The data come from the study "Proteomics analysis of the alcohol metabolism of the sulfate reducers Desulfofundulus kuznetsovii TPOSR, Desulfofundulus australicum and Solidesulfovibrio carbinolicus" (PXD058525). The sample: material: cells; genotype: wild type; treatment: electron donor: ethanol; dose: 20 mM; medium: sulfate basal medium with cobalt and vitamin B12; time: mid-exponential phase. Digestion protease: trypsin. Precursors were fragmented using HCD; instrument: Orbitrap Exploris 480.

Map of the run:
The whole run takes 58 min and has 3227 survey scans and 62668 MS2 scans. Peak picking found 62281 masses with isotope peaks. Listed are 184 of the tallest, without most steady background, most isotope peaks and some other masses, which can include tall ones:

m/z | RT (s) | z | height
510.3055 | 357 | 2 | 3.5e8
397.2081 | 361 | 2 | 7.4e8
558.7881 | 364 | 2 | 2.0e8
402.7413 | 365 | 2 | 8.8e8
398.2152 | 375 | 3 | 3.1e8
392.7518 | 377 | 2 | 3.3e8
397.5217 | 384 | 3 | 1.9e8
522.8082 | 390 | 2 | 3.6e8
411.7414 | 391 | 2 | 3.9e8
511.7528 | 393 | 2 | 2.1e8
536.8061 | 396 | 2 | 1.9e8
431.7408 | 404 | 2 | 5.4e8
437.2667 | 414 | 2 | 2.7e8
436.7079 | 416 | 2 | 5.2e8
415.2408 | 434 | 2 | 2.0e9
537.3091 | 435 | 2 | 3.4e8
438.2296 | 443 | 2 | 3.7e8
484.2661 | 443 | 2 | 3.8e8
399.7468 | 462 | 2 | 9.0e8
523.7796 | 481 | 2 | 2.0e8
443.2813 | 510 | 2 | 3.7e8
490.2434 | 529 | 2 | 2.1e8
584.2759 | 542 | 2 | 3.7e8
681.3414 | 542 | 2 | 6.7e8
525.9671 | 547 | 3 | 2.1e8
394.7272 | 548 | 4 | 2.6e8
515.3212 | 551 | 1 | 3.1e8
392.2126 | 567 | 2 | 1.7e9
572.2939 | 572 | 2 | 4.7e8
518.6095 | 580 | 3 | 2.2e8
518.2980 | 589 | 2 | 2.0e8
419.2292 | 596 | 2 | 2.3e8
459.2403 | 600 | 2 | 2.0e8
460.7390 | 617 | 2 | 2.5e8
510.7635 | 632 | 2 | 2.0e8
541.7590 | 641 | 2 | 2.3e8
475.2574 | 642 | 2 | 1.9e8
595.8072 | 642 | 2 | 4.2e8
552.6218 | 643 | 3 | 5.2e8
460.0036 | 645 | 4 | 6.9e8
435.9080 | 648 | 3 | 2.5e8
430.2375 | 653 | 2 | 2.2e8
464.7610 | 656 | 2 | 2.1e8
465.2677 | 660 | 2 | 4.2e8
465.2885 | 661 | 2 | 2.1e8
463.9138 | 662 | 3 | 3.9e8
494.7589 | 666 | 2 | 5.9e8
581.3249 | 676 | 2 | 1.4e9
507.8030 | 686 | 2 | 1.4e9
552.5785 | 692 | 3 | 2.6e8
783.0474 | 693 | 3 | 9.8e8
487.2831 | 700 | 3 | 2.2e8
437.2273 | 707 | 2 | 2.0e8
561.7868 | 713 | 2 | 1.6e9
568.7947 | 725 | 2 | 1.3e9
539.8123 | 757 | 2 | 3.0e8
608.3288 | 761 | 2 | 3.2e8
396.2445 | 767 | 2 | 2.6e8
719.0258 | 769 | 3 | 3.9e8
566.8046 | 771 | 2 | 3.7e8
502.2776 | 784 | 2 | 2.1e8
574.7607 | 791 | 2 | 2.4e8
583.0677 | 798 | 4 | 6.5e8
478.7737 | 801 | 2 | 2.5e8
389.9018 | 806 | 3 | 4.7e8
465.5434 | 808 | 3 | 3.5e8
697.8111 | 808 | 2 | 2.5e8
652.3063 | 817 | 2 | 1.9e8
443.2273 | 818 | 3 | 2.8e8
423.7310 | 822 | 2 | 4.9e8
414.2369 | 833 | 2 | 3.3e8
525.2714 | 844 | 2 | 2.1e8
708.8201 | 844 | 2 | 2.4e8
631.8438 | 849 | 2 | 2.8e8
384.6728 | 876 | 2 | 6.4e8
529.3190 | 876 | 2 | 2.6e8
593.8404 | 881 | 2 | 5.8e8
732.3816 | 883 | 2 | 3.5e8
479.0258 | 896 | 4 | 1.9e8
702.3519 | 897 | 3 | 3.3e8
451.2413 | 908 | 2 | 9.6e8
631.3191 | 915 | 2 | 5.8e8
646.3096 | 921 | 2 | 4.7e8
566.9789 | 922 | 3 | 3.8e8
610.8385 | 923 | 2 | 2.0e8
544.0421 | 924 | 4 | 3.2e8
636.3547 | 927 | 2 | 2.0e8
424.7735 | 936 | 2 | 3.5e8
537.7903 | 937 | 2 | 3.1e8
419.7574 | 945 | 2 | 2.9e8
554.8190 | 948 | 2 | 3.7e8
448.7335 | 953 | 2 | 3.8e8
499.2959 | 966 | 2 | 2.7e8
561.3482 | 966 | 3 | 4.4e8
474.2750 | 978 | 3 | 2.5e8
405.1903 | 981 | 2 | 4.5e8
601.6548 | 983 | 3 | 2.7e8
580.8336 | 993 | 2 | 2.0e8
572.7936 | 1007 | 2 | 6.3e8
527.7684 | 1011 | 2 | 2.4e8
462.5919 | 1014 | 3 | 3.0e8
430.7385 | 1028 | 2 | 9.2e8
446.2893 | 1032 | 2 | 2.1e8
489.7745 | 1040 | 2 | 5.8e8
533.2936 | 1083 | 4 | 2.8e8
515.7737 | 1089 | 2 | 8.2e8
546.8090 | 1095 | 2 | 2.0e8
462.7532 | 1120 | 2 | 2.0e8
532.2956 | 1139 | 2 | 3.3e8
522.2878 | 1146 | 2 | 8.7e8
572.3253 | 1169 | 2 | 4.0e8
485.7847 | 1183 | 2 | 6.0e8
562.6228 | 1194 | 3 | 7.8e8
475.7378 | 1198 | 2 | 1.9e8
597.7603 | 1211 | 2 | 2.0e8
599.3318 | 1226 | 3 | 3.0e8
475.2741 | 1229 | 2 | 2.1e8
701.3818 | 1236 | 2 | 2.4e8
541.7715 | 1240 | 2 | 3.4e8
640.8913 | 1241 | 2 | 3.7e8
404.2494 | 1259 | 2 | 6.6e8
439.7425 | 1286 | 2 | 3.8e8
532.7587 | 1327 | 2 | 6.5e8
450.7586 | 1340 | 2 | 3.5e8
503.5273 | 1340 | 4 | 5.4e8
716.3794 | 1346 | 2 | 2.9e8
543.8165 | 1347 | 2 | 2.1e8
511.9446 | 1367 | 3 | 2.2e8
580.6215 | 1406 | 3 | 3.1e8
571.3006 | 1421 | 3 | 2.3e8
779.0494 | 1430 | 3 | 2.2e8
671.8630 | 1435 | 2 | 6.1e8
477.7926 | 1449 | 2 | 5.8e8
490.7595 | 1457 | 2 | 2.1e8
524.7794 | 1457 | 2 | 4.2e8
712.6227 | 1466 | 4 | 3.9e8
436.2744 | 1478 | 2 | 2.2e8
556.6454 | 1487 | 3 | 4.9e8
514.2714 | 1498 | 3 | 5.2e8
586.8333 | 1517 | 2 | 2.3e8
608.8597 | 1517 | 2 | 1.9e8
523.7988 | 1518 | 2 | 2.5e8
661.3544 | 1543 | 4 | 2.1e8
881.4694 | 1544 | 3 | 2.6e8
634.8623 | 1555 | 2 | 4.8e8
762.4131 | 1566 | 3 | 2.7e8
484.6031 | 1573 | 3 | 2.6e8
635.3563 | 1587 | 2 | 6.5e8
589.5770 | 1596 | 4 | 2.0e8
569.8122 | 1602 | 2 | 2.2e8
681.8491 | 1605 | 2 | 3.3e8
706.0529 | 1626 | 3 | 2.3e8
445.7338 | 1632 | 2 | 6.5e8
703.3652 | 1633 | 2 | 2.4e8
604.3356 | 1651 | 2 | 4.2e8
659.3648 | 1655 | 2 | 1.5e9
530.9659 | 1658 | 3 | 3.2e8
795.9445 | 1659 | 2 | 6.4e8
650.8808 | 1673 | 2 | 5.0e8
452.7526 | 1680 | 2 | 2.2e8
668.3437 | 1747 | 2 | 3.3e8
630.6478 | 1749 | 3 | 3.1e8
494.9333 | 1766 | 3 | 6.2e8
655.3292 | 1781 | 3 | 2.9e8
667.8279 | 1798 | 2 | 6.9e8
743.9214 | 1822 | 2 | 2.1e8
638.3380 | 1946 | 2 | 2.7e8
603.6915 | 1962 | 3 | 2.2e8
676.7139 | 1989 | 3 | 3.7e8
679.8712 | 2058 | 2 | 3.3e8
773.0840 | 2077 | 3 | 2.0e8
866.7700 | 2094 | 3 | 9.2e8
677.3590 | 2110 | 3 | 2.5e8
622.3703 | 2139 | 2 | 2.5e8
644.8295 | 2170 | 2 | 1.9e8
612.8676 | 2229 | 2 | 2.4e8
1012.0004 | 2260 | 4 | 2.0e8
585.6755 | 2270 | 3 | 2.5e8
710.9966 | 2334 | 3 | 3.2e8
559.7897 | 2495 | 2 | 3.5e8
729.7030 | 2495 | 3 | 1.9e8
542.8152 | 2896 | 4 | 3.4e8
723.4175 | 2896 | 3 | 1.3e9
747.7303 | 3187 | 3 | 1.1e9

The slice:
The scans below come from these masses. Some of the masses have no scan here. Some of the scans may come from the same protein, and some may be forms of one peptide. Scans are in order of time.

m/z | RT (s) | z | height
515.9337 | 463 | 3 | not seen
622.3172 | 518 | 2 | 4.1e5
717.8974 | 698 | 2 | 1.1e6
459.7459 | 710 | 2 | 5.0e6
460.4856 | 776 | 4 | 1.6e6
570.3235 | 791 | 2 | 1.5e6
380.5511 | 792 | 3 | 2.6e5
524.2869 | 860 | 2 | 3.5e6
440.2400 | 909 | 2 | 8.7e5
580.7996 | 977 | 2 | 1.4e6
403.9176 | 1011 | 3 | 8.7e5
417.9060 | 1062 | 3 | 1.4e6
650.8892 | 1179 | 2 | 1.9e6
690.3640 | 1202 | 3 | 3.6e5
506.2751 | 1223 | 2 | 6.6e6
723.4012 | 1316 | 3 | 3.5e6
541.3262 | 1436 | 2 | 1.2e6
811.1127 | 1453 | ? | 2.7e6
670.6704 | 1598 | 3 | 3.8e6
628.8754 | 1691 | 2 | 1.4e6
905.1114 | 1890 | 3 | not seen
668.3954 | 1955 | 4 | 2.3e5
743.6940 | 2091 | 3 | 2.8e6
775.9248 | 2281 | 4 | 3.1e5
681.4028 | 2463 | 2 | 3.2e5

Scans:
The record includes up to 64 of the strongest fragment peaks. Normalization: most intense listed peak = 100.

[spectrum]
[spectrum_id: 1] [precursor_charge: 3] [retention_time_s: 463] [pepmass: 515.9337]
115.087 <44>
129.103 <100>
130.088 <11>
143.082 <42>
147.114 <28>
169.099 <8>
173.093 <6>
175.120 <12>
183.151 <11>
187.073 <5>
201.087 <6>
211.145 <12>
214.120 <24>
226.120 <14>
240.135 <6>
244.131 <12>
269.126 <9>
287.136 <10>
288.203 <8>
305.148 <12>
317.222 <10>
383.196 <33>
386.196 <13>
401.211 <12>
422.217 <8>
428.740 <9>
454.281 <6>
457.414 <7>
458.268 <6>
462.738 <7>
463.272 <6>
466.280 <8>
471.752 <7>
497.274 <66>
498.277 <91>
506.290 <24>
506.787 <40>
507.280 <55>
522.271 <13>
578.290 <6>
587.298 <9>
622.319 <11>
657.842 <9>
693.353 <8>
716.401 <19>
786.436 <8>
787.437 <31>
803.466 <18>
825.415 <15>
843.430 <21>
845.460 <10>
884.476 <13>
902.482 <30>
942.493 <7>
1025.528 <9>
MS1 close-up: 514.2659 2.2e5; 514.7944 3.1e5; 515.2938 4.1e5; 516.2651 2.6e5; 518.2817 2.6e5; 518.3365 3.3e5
Peaks accounted for: none made
Sequences that fit: unknown

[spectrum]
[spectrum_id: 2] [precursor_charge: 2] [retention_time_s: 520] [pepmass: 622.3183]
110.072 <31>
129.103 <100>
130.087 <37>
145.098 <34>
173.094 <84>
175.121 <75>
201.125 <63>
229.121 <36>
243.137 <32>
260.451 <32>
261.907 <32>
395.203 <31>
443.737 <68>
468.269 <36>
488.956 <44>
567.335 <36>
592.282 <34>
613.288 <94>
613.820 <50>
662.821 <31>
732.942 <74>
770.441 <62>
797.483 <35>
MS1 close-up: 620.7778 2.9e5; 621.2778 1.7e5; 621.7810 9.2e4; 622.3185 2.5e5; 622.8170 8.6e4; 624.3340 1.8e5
Peaks accounted for: none made
Sequences that fit: no reliable match

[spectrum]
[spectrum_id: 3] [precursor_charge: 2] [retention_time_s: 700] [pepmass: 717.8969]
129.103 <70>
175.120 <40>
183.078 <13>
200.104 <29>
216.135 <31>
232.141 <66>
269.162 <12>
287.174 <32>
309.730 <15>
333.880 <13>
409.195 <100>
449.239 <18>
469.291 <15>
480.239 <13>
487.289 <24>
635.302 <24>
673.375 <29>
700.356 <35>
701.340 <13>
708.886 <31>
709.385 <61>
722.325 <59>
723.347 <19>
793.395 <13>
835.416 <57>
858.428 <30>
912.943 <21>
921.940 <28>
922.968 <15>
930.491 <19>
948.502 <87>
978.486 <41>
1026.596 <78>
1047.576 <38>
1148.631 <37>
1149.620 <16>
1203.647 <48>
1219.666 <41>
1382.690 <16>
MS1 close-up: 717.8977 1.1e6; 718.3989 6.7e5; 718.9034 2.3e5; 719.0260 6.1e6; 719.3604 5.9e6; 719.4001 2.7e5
Peaks accounted for:
449.239: y5
635.302: y7 +GE
722.325: y8 +S
835.416: y9 +I
948.502: y10 +L
1047.576: y11 +V
1148.631: y12 +T
1219.666: y13 +A
216.135: b2 +SK
287.174: b3 +A
487.289: b5 +TV
129.103: y1-H2O
930.491: y10-H2O
269.162: b3-H2O
708.886: prec-H2O 2+
709.385: prec-NH3 2+
Sequences that fit:
#1 SKATVLISGESGTGK - 99%
Protein: Sigma-54-dependent Fis family transcriptional regulator (C3Y92_14255, A0A4V0YR25, Solidesulfovibrio carbinolicus)

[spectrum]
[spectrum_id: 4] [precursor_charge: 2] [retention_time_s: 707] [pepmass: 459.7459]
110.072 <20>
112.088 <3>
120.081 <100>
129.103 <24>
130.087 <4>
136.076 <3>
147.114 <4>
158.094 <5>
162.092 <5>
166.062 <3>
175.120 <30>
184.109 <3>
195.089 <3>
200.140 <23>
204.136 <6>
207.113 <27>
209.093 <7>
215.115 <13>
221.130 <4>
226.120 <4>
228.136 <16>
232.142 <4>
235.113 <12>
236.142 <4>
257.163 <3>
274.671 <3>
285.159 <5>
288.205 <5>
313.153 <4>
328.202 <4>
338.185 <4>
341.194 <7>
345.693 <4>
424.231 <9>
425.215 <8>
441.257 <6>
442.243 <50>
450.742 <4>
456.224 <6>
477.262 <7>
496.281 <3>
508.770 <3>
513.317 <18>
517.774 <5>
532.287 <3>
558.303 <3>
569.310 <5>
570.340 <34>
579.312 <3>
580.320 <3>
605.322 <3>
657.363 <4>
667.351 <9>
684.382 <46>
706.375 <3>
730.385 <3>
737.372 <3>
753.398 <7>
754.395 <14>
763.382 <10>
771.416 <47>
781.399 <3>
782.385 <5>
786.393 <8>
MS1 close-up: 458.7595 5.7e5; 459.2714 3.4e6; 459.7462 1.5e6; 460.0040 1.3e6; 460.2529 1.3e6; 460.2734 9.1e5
Peaks accounted for:
175.120: y1 +R
288.205: y2 +I
513.317: y4 +PQ
257.163: y4 2+
570.340: y5 +G
684.382: y6 +N
771.416: y7 +S
158.094: y1-NH3
667.351: y6-NH3
753.398: y7-H2O
754.395: y7-NH3
207.113: a2
450.742: prec-H2O 2+
226.120: int. PQ
112.088: imm R-NH3
120.081: imm F
Sequences that fit:
#1 FSNGPQIR - 95%
Protein: Uncharacterized protein (C3Y92_16525, A0A4P6HRC0, Solidesulfovibrio carbinolicus)
Likely also present: NKPHVNIGTIGHIDHGK, charge 4, m/z 460.00; its peaks: y1 147.114, y2 204.136, y3 341.194, y4 456.224, b4 477.262, y5 569.310

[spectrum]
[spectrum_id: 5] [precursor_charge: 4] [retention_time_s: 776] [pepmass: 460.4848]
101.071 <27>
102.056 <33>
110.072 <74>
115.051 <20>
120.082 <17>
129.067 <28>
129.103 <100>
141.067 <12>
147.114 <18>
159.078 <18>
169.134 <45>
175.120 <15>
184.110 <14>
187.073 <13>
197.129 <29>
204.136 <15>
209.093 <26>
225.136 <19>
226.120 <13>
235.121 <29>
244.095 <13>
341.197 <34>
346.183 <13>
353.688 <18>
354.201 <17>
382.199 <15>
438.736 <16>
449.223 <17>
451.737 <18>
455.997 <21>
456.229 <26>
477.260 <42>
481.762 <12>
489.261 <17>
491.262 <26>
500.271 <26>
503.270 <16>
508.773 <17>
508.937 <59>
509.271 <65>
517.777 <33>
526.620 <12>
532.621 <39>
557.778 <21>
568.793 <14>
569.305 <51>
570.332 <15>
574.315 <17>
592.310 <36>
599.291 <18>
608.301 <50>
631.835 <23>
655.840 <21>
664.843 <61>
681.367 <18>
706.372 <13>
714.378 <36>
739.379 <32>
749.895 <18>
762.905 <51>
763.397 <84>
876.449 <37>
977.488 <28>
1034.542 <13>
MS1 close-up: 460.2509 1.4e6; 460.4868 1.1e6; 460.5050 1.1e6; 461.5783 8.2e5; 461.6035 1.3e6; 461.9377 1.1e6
Peaks accounted for:
175.120: y1 +R
491.262: y5
592.310: y6 +T
739.379: y7 +F
977.488: y9 +TH
557.778: y10 2+ +H
608.301: y11 2+ +T
664.843: y12 2+ +I
714.378: y13 2+ +V
762.905: y14 2+ +P
508.937: y14 3+
129.067: b2 +AG
599.291: y11-H2O 2+
655.840: y12-H2O 2+
101.071: a2
456.229: prec-NH3 4+
244.095: int. GGE
102.056: imm E
110.072: imm H
120.082: imm F
509.271: y14 3+ iso1
Sequences that fit:
#1 AGGEPVITHTHFTGTGTR - 99%
Protein: Uncharacterized protein (C3Y92_16525, A0A4P6HRC0, Solidesulfovibrio carbinolicus)
Likely also present: NKPHVNIGTIGHIDHGK, charge 4, m/z 460.00; its peaks: y1 147.114, y2 204.136, y3 341.197, b4 477.260, y5 569.305, y6 706.372, y10 1034.542

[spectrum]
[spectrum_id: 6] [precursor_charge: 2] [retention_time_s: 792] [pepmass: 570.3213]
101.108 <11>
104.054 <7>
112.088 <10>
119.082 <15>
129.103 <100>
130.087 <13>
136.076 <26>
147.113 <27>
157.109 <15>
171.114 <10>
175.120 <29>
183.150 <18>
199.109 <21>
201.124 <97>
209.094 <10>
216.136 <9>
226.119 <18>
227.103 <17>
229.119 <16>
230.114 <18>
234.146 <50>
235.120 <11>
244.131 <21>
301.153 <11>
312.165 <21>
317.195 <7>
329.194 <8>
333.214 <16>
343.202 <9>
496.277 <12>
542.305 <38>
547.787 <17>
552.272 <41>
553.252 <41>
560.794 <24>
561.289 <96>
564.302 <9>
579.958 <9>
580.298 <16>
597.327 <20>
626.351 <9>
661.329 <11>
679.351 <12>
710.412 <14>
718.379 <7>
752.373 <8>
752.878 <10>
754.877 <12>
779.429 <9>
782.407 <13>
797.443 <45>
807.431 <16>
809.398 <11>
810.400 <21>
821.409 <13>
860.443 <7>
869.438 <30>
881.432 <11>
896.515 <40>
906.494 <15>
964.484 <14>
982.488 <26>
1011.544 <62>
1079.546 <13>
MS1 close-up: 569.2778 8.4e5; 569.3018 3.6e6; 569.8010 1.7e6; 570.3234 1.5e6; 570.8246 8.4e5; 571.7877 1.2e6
Peaks accounted for:
147.113: y1 +K
234.146: y2 +S
333.214: y3 +V
496.277: y4 +Y
597.327: y5 +T
710.412: y6 +L
797.443: y7 +S
896.515: y8 +V
1011.544: y9 +D
244.131: b2 +KD
343.202: b3 +V
807.431: b7
906.494: b8 +V
129.103: y1-H2O
130.087: y1-NH3
580.298: y5-NH3
779.429: y7-H2O
226.119: b2-H2O
227.103: b2-NH3
626.351: b6-H2O
101.108: a1
216.136: a2
136.076: imm Y
Sequences that fit:
#1 KDVSLTYVSK - 99%
Protein: Uncharacterized protein (C3Y92_16525, A0A4P6HRC0, Solidesulfovibrio carbinolicus)

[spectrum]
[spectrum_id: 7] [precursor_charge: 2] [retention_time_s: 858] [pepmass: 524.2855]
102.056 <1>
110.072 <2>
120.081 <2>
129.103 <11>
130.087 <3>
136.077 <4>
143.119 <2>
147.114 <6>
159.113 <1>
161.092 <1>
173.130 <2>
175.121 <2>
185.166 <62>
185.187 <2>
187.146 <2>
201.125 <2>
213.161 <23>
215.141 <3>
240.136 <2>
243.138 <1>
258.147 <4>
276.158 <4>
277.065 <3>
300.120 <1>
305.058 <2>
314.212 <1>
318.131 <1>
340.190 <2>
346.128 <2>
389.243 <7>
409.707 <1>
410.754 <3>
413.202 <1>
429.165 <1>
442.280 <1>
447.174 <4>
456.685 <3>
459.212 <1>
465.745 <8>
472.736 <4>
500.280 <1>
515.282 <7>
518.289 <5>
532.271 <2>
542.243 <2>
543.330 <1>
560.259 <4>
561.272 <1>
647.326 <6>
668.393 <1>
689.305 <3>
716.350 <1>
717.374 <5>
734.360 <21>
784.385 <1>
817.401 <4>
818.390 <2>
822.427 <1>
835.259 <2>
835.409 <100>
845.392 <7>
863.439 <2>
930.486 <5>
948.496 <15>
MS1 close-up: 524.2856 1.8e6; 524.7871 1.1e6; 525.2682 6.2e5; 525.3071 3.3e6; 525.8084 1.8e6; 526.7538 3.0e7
Peaks accounted for:
147.114: y1 +K
276.158: y2 +E
389.243: y3 +L
518.289: y4 +E
647.326: y5 +E
734.360: y6 +S
835.409: y7 +T
948.496: y8 +L
213.161: b2 +VL
314.212: b3 +T
129.103: y1-H2O
130.087: y1-NH3
258.147: y2-H2O
500.280: y4-H2O
716.350: y6-H2O
817.401: y7-H2O
818.390: y7-NH3
930.486: y8-H2O
465.745: y8-H2O 2+
185.166: a2
515.282: prec-H2O 2+
187.146: int. LT-CO
215.141: int. LT
243.138: int. EL
300.120: int. TSE-H2O
318.131: int. TSE
346.128: int. SEE
447.174: int. TSEE
459.212: int. SEEL
102.056: imm E
Sequences that fit:
#1 VLTSEELEK - 99%
Protein: Uncharacterized protein (C3Y92_16525, A0A4P6HRC0, Solidesulfovibrio carbinolicus)

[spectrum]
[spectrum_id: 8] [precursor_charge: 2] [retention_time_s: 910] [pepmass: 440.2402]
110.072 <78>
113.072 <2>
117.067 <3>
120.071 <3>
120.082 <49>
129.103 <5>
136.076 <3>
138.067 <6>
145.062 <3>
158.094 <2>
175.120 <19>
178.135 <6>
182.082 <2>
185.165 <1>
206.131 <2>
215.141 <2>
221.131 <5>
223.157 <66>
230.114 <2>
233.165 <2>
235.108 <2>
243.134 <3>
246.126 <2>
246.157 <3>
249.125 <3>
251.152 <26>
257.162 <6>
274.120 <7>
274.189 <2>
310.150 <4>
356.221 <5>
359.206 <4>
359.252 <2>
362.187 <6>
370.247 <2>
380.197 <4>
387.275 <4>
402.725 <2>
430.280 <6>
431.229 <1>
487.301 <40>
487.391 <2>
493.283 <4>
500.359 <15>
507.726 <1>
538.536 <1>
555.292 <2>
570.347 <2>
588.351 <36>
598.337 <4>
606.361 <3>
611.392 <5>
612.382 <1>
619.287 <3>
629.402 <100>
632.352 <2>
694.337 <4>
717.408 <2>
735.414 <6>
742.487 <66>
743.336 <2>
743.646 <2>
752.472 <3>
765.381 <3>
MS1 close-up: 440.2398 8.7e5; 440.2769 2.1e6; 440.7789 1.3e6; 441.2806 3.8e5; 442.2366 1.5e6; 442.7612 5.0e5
Peaks accounted for:
175.120: y1 +R
246.157: y2 +A
430.280: y4 +AI
487.301: y5 +G
588.351: y6 +T
735.414: y7 +F
145.062: b2 +GS
158.094: y1-NH3
717.408: y7-H2O
359.206: y7-H2O 2+
402.725: y8-H2O 2+
274.120: b3-H2O
117.067: a2
431.229: prec-H2O 2+
230.114: int. TGA
120.082: imm F
Sequences that fit:
#1 GSFTGAIAR - 99%
Protein: Sigma-54-dependent Fis family transcriptional regulator (C3Y92_14255, A0A4V0YR25, Solidesulfovibrio carbinolicus)
Likely also present: HIEIIVR, charge 2, m/z 440.28; its peaks: b2 251.152, y2 274.189, b3 380.197, y3 387.275, b4 493.283, y4 500.359, b5 606.361, y5 629.402, y6 742.487

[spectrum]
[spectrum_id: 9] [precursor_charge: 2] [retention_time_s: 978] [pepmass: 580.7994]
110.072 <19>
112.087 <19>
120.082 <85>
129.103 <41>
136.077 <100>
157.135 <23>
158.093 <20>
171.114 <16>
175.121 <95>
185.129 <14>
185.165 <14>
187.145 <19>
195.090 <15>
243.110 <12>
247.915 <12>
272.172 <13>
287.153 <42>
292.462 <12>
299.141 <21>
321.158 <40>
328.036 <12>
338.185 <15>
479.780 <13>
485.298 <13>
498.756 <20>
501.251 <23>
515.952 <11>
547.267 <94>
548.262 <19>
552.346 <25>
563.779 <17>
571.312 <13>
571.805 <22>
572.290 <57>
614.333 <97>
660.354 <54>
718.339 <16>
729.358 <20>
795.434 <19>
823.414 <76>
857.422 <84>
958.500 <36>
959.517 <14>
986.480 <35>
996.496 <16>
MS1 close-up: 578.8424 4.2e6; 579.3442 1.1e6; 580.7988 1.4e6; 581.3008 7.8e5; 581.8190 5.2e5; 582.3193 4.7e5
Peaks accounted for:
175.121: y1 +R
338.185: y2 +Y
501.251: y3 +Y
614.333: y4 +L
729.358: y5 +D
857.422: y6 +Q
547.267: b4
660.354: b5 +L
823.414: b6 +Y
986.480: b7 +Y
158.093: y1-NH3
321.158: y2-NH3
996.496: y7-NH3
498.756: y7-NH3 2+
287.153: b2-NH3
571.805: prec-H2O 2+
572.290: prec-NH3 2+
112.087: imm R-NH3
120.082: imm F
136.077: imm Y
Sequences that fit:
#1 FRQDLYYR - 99%
Protein: Sigma-54-dependent Fis family transcriptional regulator (C3Y92_14255, A0A4V0YR25, Solidesulfovibrio carbinolicus)

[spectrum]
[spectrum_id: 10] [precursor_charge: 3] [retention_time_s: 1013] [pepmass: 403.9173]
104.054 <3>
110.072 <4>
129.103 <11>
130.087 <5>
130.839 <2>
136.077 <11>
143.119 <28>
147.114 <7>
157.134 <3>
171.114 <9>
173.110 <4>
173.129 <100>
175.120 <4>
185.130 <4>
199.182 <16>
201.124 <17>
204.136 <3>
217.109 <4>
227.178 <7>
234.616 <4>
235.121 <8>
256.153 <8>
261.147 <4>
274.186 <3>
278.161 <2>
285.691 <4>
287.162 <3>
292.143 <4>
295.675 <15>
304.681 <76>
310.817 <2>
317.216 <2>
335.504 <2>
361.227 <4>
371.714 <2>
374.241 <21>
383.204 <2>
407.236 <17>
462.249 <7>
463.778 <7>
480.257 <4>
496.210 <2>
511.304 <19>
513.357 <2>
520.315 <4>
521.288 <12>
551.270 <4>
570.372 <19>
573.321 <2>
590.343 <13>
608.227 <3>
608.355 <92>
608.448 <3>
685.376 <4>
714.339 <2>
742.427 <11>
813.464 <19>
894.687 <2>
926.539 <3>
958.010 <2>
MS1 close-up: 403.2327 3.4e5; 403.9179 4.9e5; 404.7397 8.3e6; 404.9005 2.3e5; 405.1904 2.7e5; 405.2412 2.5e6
Peaks accounted for:
147.114: y1 +K
513.357: y4 +PIR
570.372: y5 +G
285.691: y5 2+
742.427: y7 +GD
371.714: y7 2+
813.464: y8 +A
407.236: y8 2+
926.539: y9 +L
463.778: y9 2+
520.315: y10 2+ +L
171.114: b2 +AV
129.103: y1-H2O
130.087: y1-NH3
511.304: y10-H2O 2+
143.119: a2
Sequences that fit:
#1 AVLLAGDGPIRK - 99%
Protein: Sigma-54-dependent Fis family transcriptional regulator (C3Y92_14255, A0A4V0YR25, Solidesulfovibrio carbinolicus)

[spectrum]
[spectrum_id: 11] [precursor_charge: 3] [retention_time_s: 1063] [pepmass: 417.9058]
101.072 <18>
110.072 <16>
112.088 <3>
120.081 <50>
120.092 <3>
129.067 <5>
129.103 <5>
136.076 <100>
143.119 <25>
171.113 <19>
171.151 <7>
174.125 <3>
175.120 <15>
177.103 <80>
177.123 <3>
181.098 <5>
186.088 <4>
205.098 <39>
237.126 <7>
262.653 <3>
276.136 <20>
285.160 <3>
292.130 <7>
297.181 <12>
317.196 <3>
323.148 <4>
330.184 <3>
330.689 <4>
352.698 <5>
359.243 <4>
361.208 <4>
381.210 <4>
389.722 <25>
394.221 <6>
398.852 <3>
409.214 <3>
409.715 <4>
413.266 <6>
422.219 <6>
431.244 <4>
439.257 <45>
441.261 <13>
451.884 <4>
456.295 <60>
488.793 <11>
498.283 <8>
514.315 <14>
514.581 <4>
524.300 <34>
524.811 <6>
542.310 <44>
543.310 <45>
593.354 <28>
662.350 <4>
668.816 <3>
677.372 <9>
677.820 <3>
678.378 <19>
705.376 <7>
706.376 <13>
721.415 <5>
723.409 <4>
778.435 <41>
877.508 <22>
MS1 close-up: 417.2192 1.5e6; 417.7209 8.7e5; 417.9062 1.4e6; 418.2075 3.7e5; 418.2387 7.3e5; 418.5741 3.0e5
Peaks accounted for:
175.120: y1 +R
359.243: y3 +AI
456.295: y4 +P
593.354: y5 +H
297.181: y5 2+
721.415: y6 +Q
361.208: y6 2+
778.435: y7 +G
389.722: y7 2+
877.508: y8 +V
439.257: y8 2+
488.793: y9 2+ +V
205.098: b2 +GF
276.136: b3 +A
352.698: y6-NH3 2+
381.210: y7-NH3 2+
177.103: a2
143.119: int. AV-CO
171.113: int. AV
186.088: int. GQ
285.160: int. VGQ
323.148: int. GQH
422.219: int. VGQH
101.072: imm Q
110.072: imm H
112.088: imm R-NH3
120.081: imm F
Sequences that fit:
#1 GFAVVGQHPAIR - 99%
Protein: Sigma-54-dependent Fis family transcriptional regulator (C3Y92_14255, A0A4V0YR25, Solidesulfovibrio carbinolicus)

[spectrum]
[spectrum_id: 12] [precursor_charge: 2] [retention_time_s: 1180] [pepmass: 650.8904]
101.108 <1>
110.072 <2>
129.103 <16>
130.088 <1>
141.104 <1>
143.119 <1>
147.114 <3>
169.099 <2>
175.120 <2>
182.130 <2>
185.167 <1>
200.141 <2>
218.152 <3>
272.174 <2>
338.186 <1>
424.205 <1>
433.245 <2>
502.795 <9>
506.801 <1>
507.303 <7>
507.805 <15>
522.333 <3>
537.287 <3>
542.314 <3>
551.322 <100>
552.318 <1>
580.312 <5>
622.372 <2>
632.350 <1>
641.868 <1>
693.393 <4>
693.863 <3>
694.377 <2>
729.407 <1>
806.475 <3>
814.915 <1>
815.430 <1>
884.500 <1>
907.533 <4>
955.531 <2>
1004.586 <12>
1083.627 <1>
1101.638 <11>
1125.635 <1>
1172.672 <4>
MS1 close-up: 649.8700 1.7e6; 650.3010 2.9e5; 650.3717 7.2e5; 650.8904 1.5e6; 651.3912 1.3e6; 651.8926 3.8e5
Peaks accounted for:
147.114: y1 +K
218.152: y2 +A
433.245: y4 +SQ
580.312: y5 +F
693.393: y6 +I
806.475: y7 +L
907.533: y8 +T
1004.586: y9 +P
502.795: y9 2+
1101.638: y10 +P
551.322: y10 2+
1172.672: y11 +A
200.141: b2 +KA
1083.627: b10
542.314: b10 2+
129.103: y1-H2O
130.088: y1-NH3
182.130: b2-H2O
101.108: a1
141.104: int. AP-CO
169.099: int. AP
522.333: int. PPTLI
Sequences that fit:
#1 KAPPTLIFSQAK - 99%
Protein: Sigma-54-dependent Fis family transcriptional regulator (C3Y92_14255, A0A4V0YR25, Solidesulfovibrio carbinolicus)

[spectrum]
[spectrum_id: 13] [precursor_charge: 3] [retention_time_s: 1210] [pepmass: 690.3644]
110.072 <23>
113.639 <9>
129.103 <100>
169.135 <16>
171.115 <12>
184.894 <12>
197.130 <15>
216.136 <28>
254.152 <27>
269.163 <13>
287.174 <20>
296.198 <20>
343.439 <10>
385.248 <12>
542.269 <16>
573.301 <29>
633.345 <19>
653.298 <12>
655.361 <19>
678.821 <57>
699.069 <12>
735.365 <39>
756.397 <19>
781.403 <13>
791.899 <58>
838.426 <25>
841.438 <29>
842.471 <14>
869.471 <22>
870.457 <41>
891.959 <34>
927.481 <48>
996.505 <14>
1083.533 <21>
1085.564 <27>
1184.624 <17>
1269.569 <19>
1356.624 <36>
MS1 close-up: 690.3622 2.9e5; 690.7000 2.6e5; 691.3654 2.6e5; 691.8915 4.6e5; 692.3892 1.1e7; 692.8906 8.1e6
Relative to scan 3, the neutral mass is about 634.29 Da heavier. Recurring here: that scan's b2 and b3. Moved by the same mass: scan 3's y5 to 1083.533 (y10 here), y7 to 1269.569 (y12 here), y8 to 1356.624 (y13 here).
Peaks accounted for:
653.298: y5
781.403: y6 +K
838.426: y7 +G
996.505: y9 +GT
1083.533: y10 +S
542.269: y10 2+
1269.569: y12 +GE
1356.624: y13 +S
678.821: y13 2+
735.365: y14 2+ +I
791.899: y15 2+ +L
841.438: y16 2+ +V
891.959: y17 2+ +T
927.481: y18 2+ +A
216.136: b2 +SK
287.174: b3 +A
269.163: b3-H2O
385.248: int. ATVL
Sequences that fit:
#1 SKATVLISGESGTGKEMFAR - 99%
Protein: Sigma-54-dependent Fis family transcriptional regulator (C3Y92_14255, A0A4V0YR25, Solidesulfovibrio carbinolicus)

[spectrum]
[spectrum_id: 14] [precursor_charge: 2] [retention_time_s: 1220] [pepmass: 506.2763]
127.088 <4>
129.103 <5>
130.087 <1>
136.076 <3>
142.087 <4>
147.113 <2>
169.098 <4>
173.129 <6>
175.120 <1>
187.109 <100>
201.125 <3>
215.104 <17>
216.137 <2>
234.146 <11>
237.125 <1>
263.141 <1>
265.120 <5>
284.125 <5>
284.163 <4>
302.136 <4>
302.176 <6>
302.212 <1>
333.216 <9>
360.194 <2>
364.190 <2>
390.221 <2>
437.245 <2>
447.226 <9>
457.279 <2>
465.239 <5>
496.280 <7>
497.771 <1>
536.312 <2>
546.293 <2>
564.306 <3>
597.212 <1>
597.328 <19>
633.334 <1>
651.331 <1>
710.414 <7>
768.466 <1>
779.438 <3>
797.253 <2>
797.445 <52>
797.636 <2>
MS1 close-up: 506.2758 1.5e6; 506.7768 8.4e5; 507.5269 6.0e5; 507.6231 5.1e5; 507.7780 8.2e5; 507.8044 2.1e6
Relative to scan 6, this peptide measures about 128.09 Da lighter. The peaks in common include that scan's y1, y2, y3, y4, y5, y6 and y7.
Peaks accounted for:
147.113: y1 +K
234.146: y2 +S
333.216: y3 +V
496.280: y4 +Y
597.328: y5 +T
710.414: y6 +L
797.445: y7 +S
215.104: b2 +DV
302.136: b3 +S
129.103: y1-H2O
130.087: y1-NH3
216.137: y2-H2O
779.438: y7-H2O
390.221: y7-H2O 2+
284.125: b3-H2O
187.109: a2
173.129: int. SL-CO
201.125: int. SL
237.125: int. TY-CO
263.141: int. YV
265.120: int. TY
364.190: int. TYV
465.239: int. SLTY
136.076: imm Y
Sequences that fit:
#1 DVSLTYVSK - 99%
Protein: Uncharacterized protein (C3Y92_16525, A0A4P6HRC0, Solidesulfovibrio carbinolicus)

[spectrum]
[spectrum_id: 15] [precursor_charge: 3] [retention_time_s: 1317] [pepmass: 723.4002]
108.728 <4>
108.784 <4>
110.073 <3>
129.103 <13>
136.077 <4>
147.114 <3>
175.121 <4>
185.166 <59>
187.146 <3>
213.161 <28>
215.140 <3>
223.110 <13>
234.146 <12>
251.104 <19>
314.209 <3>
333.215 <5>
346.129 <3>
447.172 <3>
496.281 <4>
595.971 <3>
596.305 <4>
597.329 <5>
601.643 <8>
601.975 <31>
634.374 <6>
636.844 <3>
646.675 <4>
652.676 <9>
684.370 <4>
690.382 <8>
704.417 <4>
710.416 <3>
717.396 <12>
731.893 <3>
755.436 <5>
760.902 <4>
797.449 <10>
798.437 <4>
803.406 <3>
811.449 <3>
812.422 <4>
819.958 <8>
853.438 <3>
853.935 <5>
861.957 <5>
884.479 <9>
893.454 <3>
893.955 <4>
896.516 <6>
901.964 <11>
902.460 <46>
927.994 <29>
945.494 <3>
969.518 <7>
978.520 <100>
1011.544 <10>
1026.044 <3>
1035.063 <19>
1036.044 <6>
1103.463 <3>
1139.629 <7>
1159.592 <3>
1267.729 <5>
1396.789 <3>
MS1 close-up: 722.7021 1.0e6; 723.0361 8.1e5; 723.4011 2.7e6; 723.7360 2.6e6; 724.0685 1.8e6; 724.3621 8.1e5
Compared with scan 6, the neutral mass is about 1028.55 Da heavier. Shared peaks include that scan's y2, y3, y4, y5, y6, y7, y8 and y9.
Peaks accounted for:
147.114: y1 +K
234.146: y2 +S
333.215: y3 +V
496.281: y4 +Y
597.329: y5 +T
710.416: y6 +L
797.449: y7 +S
896.516: y8 +V
1011.544: y9 +D
1139.629: y10 +K
1267.729: y11 +K
634.374: y11 2+
1396.789: y12 +E
755.436: y13 2+ +L
819.958: y14 2+ +E
884.479: y15 2+ +E
927.994: y16 2+ +S
978.520: y17 2+ +T
1035.063: y18 2+ +L
213.161: b2 +VL
314.209: b3 +T
636.844: b11 2+
129.103: y1-H2O
690.382: y12-NH3 2+
811.449: y14-NH3 2+
969.518: y17-H2O 2+
185.166: a2
717.396: prec-H2O 3+
187.146: int. LT-CO
215.140: int. LT
346.129: int. SEE
447.172: int. TSEE
136.077: imm Y
Sequences that fit:
#1 VLTSEELEKKDVSLTYVSK - 99%
Protein: Uncharacterized protein (C3Y92_16525, A0A4P6HRC0, Solidesulfovibrio carbinolicus)

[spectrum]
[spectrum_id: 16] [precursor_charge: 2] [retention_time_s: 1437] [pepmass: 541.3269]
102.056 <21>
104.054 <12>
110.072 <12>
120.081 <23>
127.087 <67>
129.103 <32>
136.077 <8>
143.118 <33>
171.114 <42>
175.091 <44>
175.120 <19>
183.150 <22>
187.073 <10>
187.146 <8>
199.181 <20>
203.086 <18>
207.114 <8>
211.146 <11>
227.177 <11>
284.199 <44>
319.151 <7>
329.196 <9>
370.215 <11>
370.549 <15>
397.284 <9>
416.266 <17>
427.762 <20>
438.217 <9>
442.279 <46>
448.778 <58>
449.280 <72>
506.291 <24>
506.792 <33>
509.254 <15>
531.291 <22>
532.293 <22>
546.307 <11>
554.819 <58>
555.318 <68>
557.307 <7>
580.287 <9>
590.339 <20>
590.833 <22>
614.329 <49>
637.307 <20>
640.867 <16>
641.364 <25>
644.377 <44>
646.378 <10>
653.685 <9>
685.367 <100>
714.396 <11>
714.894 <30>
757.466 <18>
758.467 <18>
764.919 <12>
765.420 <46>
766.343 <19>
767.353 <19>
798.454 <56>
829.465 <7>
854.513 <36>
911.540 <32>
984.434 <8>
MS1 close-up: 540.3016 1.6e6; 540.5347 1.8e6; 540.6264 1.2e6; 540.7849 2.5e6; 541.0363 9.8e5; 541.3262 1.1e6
Relative to scan 10, the neutral mass is about 128.09 Da lighter. The peaks in common include that scan's b2. Shifted by that mass: that scan's y5 to 442.279 (y4 here), y7 to 614.329 (y6 here), y8 to 685.367 (y7 here), y9 to 798.454 (y8 here).
Peaks accounted for:
175.120: y1 +R
442.279: y4 +GPI
557.307: y5 +D
614.329: y6 +G
685.367: y7 +A
798.454: y8 +L
911.540: y9 +L
171.114: b2 +AV
284.199: b3 +L
397.284: b4 +L
143.118: a2
Sequences that fit:
#1 AVLLAGDGPIR - 99%
Protein: Sigma-54-dependent Fis family transcriptional regulator (C3Y92_14255, A0A4V0YR25, Solidesulfovibrio carbinolicus)
Likely also present: HAQTAAGEPLLDQLR, charge 3, m/z 540.62; its peaks: y3 416.266, y4 531.291, b6 580.287, b7 637.307, y5 644.377, y6 757.466, y7 854.513

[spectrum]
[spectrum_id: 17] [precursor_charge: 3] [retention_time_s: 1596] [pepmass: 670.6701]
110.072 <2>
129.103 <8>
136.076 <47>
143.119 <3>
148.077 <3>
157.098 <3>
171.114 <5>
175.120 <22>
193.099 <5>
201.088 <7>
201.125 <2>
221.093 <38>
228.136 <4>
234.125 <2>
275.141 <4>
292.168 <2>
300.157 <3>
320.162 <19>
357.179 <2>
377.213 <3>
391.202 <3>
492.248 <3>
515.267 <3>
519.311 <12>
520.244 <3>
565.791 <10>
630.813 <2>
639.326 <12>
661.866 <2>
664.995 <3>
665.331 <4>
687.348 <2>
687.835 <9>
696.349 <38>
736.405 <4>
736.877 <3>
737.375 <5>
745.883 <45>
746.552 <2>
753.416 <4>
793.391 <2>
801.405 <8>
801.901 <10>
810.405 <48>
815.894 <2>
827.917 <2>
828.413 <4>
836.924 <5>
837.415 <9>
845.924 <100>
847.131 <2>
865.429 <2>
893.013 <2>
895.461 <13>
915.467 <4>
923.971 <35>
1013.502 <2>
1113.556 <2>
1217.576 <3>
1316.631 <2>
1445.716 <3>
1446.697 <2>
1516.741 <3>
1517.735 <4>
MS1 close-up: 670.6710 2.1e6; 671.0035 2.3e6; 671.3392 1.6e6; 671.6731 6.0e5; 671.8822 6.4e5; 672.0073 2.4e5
Peaks accounted for:
175.120: y1 +R
753.416: y6
377.213: y6 2+
515.267: y8 2+ +FE
565.791: y9 2+ +T
639.326: y10 2+ +F
696.349: y11 2+ +N
745.883: y12 2+ +V
810.405: y13 2+ +E
845.924: y14 2+ +A
895.461: y15 2+ +V
923.971: y16 2+ +G
221.093: b2 +YG
320.162: b3 +V
391.202: b4 +A
520.244: b5 +E
865.429: y7-NH3
1113.556: y9-NH3
630.813: y10-NH3 2+
687.348: y11-H2O 2+
687.835: y11-NH3 2+
736.877: y12-H2O 2+
737.375: y12-NH3 2+
801.405: y13-H2O 2+
836.924: y14-H2O 2+
837.415: y14-NH3 2+
193.099: a2
292.168: a3
492.248: a5
664.995: prec-NH3 3+
129.103: int. GV-CO
143.119: int. VA-CO
157.098: int. GV
171.114: int. VA
201.088: int. AE
228.136: int. GVA
300.157: int. VAE
357.179: int. GVAE
110.072: imm H
136.076: imm Y
665.331: prec-NH3 3+ iso1
801.901: y13-H2O 2+ iso1
Sequences that fit:
#1 YGVAEVNFTFEGHRIDR - 99%
Protein: Uncharacterized protein (C3Y92_16525, A0A4P6HRC0, Solidesulfovibrio carbinolicus)

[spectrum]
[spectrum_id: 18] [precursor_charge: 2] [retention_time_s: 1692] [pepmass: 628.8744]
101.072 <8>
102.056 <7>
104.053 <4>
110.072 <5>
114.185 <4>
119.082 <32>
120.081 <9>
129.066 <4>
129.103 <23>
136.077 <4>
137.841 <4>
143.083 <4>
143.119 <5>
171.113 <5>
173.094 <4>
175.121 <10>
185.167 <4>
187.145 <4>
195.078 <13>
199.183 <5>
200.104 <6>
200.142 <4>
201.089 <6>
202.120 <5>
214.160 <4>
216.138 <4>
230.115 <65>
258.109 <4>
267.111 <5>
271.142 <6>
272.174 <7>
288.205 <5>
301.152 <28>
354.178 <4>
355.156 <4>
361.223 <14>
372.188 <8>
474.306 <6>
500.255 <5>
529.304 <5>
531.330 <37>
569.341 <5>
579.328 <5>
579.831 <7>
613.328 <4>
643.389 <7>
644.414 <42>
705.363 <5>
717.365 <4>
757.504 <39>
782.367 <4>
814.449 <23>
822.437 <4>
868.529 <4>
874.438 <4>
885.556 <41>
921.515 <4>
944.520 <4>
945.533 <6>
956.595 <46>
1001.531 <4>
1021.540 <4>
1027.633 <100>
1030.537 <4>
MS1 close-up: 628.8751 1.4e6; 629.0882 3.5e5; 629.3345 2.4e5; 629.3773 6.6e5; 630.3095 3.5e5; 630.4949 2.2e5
Peaks accounted for:
175.121: y1 +R
361.223: y3 +SV
474.306: y4 +I
531.330: y5 +G
644.414: y6 +L
757.504: y7 +L
885.556: y8 +Q
956.595: y9 +A
1027.633: y10 +A
230.115: b2 +TQ
301.152: b3 +A
372.188: b4 +A
500.255: b5 +Q
613.328: b6 +L
868.529: y8-NH3
569.341: y11-H2O 2+
354.178: b4-H2O
202.120: a2
143.083: int. AA
143.119: int. LG-CO
171.113: int. LG
200.104: int. QA
271.142: int. QAA
101.072: imm Q
Sequences that fit:
#1 TQAAQLLGISVR - 99%
Protein: Sigma-54-dependent Fis family transcriptional regulator (C3Y92_14255, A0A4V0YR25, Solidesulfovibrio carbinolicus)

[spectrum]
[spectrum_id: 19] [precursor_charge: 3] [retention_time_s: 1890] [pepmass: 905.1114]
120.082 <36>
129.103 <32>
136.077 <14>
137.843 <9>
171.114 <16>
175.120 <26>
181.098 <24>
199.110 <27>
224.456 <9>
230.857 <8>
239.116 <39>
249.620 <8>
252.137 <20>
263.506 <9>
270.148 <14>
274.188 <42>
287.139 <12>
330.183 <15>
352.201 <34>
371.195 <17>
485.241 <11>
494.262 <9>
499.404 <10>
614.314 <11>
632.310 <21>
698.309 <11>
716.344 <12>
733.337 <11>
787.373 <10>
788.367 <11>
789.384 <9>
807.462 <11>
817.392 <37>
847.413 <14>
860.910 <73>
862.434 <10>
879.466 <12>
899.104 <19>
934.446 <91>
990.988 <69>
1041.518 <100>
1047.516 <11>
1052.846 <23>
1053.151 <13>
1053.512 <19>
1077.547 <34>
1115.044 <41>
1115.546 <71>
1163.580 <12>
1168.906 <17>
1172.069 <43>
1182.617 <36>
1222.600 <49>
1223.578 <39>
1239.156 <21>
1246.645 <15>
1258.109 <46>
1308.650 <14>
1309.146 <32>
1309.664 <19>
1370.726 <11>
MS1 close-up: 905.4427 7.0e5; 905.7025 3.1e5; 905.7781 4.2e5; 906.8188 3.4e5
Peaks accounted for:
175.120: y1 +R
252.137: y4 2+ +QAE
330.183: y5 2+ +R
817.392: y16 2+
860.910: y17 2+ +S
934.446: y18 2+ +F
990.988: y19 2+ +L
1041.518: y20 2+ +T
1115.044: y21 2+ +F
1172.069: y22 2+ +N
1222.600: y23 2+ +T
1258.109: y24 2+ +A
1308.650: y25 2+ +T
199.110: b2 +PT
270.148: b3 +A
371.195: b4 +T
485.241: b5 +N
632.310: b6 +F
287.139: y2-NH3
716.344: y13-NH3 2+
181.098: b2-H2O
171.114: a2
899.104: prec-H2O 3+
120.082: imm F
1115.546: y21 2+ iso1
1309.146: y25 2+ iso1
Sequences that fit:
#1 PTATNFTLFSGGAQGAEAEFGRQAER - 99%
Protein: Uncharacterized protein (C3Y92_16525, A0A4P6HRC0, Solidesulfovibrio carbinolicus)

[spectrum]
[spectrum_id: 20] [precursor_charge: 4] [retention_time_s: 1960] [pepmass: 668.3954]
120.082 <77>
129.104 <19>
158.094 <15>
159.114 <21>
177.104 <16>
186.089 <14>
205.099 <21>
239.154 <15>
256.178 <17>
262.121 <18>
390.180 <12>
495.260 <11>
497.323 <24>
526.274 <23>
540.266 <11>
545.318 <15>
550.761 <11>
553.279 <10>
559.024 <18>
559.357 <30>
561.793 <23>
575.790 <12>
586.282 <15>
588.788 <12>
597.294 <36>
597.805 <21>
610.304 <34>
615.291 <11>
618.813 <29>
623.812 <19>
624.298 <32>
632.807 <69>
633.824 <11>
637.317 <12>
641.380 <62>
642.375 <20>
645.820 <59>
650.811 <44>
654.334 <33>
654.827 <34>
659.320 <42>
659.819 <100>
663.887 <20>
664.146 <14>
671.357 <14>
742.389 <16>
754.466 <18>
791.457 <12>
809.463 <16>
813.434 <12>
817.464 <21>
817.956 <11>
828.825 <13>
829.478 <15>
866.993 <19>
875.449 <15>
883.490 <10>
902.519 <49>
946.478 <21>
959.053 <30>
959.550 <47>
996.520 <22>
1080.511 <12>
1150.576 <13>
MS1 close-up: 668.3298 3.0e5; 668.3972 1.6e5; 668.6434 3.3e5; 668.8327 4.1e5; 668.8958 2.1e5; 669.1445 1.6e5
Peaks accounted for:
497.323: y4
641.380: y6 +GS
754.466: y7 +L
559.024: y16 3+
828.825: y24 3+
996.520: b10
817.464: b16 2+
545.318: b16 3+
866.993: b17 2+ +V
902.519: b18 2+ +A
959.053: b19 2+ +L
158.094: y1-NH3
159.114: a2
663.887: prec-H2O 4+
664.146: prec-NH3 4+
559.357: y16 3+ iso1
959.550: b19 2+ iso1
Sequences that fit:
#1 SVLGDGVRPDARPLSIVALLGSPKPR - 90%
Protein: NADPH-dependent FMN reductase (C3Y92_00115, A0A4P6HF02, Solidesulfovibrio carbinolicus)

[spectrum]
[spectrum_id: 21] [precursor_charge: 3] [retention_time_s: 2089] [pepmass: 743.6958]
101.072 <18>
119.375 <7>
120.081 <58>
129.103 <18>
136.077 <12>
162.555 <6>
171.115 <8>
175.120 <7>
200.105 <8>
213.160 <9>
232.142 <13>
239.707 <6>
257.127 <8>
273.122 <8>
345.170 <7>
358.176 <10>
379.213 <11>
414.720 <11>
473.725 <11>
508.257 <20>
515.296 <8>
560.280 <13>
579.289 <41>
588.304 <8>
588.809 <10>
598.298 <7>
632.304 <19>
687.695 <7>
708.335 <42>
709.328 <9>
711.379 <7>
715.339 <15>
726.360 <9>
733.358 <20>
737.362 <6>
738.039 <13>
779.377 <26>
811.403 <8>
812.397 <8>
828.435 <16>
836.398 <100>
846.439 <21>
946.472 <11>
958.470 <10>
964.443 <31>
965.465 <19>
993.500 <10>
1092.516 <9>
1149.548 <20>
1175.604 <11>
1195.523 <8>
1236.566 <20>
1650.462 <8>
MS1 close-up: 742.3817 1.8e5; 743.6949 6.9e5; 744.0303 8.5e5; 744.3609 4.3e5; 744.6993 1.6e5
Peaks accounted for:
175.120: y1 +R
232.142: y2 +G
379.213: y3 +F
508.257: y4 +E
579.289: y5 +A
708.335: y6 +E
779.377: y7 +A
836.398: y8 +G
964.443: y9 +Q
1092.516: y11 +GA
1149.548: y12 +G
1236.566: y13 +S
632.304: b6
733.358: b7 +T
846.439: b8 +L
993.500: b9 +F
473.725: y9-H2O 2+
715.339: b7-H2O
828.435: b8-H2O
171.115: a2
200.105: int. AQ
257.127: int. GAQ
273.122: int. SGGA
101.072: imm Q
120.081: imm F
Sequences that fit:
#1 PTATNFTLFSGGAQGAEAEFGR - 99%
Protein: Uncharacterized protein (C3Y92_16525, A0A4P6HRC0, Solidesulfovibrio carbinolicus)

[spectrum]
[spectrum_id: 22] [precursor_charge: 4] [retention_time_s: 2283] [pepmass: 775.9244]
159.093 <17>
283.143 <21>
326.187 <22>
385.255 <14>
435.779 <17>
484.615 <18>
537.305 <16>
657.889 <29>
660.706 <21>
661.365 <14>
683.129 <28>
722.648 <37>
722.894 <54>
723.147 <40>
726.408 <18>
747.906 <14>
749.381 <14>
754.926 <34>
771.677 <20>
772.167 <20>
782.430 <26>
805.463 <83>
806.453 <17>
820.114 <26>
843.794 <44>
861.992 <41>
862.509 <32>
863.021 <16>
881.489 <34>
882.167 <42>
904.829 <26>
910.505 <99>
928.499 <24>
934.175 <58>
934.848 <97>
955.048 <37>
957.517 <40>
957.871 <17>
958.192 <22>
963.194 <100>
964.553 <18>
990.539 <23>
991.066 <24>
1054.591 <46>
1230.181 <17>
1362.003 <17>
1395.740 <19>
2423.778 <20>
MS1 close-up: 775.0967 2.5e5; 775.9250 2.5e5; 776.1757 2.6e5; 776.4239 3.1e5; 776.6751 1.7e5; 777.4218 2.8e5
Peaks accounted for:
657.889: y13 2+
726.408: y14 2+ +H
484.615: y14 3+
754.926: y15 2+ +G
805.463: y16 2+ +T
537.305: y16 3+
861.992: y17 2+ +L
955.048: y18 2+ +W
990.539: y19 2+ +A
660.706: y19 3+
1054.591: y20 2+ +Q
820.114: y23 3+ +NHV
843.794: y24 3+ +A
881.489: y25 3+ +L
910.505: y26 3+ +S
934.175: y27 3+ +A
963.194: y28 3+ +S
722.648: y28 4+
283.143: b4-H2O
771.677: prec-NH3 4+
159.093: imm W
722.894: y28 4+ iso1
723.147: y28 4+ iso2
Sequences that fit:
#1 GGVSASLANHVQAWLTGHGAVVRPFSLAAAR - 90%
Protein: NADPH-dependent FMN reductase (C3Y92_00115, A0A4P6HF02, Solidesulfovibrio carbinolicus)

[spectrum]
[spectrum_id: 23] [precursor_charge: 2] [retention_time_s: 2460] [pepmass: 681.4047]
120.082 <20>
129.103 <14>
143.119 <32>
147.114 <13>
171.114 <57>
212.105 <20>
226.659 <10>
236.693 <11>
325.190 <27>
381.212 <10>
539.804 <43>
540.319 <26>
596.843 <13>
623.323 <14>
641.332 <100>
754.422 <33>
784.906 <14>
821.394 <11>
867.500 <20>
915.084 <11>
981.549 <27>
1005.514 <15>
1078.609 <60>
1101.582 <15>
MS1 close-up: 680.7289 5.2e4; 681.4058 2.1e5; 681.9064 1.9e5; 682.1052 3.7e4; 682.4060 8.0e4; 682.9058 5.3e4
Peaks accounted for:
147.114: y1 +K
381.212: y3 +FS
641.332: y5 +PY
754.422: y6 +L
867.500: y7 +L
981.549: y8 +N
1078.609: y9 +P
539.804: y9 2+
171.114: b2 +AV
129.103: y1-H2O
623.323: y5-H2O
143.119: a2
212.105: int. PN
325.190: int. LPN
120.082: imm F
Sequences that fit:
#1 AVLPNLLPYFSK - 90%
Protein: NADPH-dependent FMN reductase (C3Y92_00115, A0A4P6HF02, Solidesulfovibrio carbinolicus)

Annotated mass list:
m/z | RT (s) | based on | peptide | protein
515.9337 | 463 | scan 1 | unknown | -
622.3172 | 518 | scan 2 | unknown | -
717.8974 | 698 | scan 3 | SKATVLISGESGTGK | Sigma-54-dependent Fis family transcriptional regulator (A0A4V0YR25)
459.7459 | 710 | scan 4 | FSNGPQIR | Uncharacterized protein (A0A4P6HRC0)
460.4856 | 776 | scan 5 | AGGEPVITHTHFTGTGTR | Uncharacterized protein (A0A4P6HRC0)
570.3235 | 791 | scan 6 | KDVSLTYVSK | Uncharacterized protein (A0A4P6HRC0)
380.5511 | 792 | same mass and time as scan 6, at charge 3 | KDVSLTYVSK | Uncharacterized protein (A0A4P6HRC0)
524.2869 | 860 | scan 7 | VLTSEELEK | Uncharacterized protein (A0A4P6HRC0)
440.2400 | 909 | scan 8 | GSFTGAIAR | Sigma-54-dependent Fis family transcriptional regulator (A0A4V0YR25)
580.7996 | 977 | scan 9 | FRQDLYYR | Sigma-54-dependent Fis family transcriptional regulator (A0A4V0YR25)
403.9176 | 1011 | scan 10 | AVLLAGDGPIRK | Sigma-54-dependent Fis family transcriptional regulator (A0A4V0YR25)
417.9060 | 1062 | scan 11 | GFAVVGQHPAIR | Sigma-54-dependent Fis family transcriptional regulator (A0A4V0YR25)
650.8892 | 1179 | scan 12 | KAPPTLIFSQAK | Sigma-54-dependent Fis family transcriptional regulator (A0A4V0YR25)
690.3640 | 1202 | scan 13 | SKATVLISGESGTGKEMFAR | Sigma-54-dependent Fis family transcriptional regulator (A0A4V0YR25)
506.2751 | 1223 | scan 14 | DVSLTYVSK | Uncharacterized protein (A0A4P6HRC0)
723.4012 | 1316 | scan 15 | VLTSEELEKKDVSLTYVSK | Uncharacterized protein (A0A4P6HRC0)
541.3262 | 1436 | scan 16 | AVLLAGDGPIR | Sigma-54-dependent Fis family transcriptional regulator (A0A4V0YR25)
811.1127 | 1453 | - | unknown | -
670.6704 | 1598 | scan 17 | YGVAEVNFTFEGHRIDR | Uncharacterized protein (A0A4P6HRC0)
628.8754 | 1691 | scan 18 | TQAAQLLGISVR | Sigma-54-dependent Fis family transcriptional regulator (A0A4V0YR25)
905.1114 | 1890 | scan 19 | PTATNFTLFSGGAQGAEAEFGRQAER | Uncharacterized protein (A0A4P6HRC0)
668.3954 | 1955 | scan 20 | SVLGDGVRPDARPLSIVALLGSPKPR | NADPH-dependent FMN reductase (A0A4P6HF02)
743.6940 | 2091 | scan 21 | PTATNFTLFSGGAQGAEAEFGR | Uncharacterized protein (A0A4P6HRC0)
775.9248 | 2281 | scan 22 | GGVSASLANHVQAWLTGHGAVVRPFSLAAAR | NADPH-dependent FMN reductase (A0A4P6HF02)
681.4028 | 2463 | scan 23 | AVLPNLLPYFSK | NADPH-dependent FMN reductase (A0A4P6HF02)

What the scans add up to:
- Scans 3, 8, 9, 10, 11, 12, 13, 16 and 18: 9 peptides of Sigma-54-dependent Fis family transcriptional regulator (C3Y92_14255, A0A4V0YR25, Solidesulfovibrio carbinolicus). These scans cover residues 44-55, 149-160, 172-191, 227-235, 305-312, 379-390 and 473-484 of its 501 residues.
- Scans 4, 5, 6, 7, 14, 15, 17, 19 and 21: 9 peptides of Uncharacterized protein (C3Y92_16525, A0A4P6HRC0, Solidesulfovibrio carbinolicus). These scans cover residues 2-44, 50-68, 74-81 and 147-164 of its 183 residues.
- Scans 20, 22 and 23: 3 peptides of NADPH-dependent FMN reductase (C3Y92_00115, A0A4P6HF02, Solidesulfovibrio carbinolicus). These scans cover residues 104-115 and 185-241 of its 425 residues.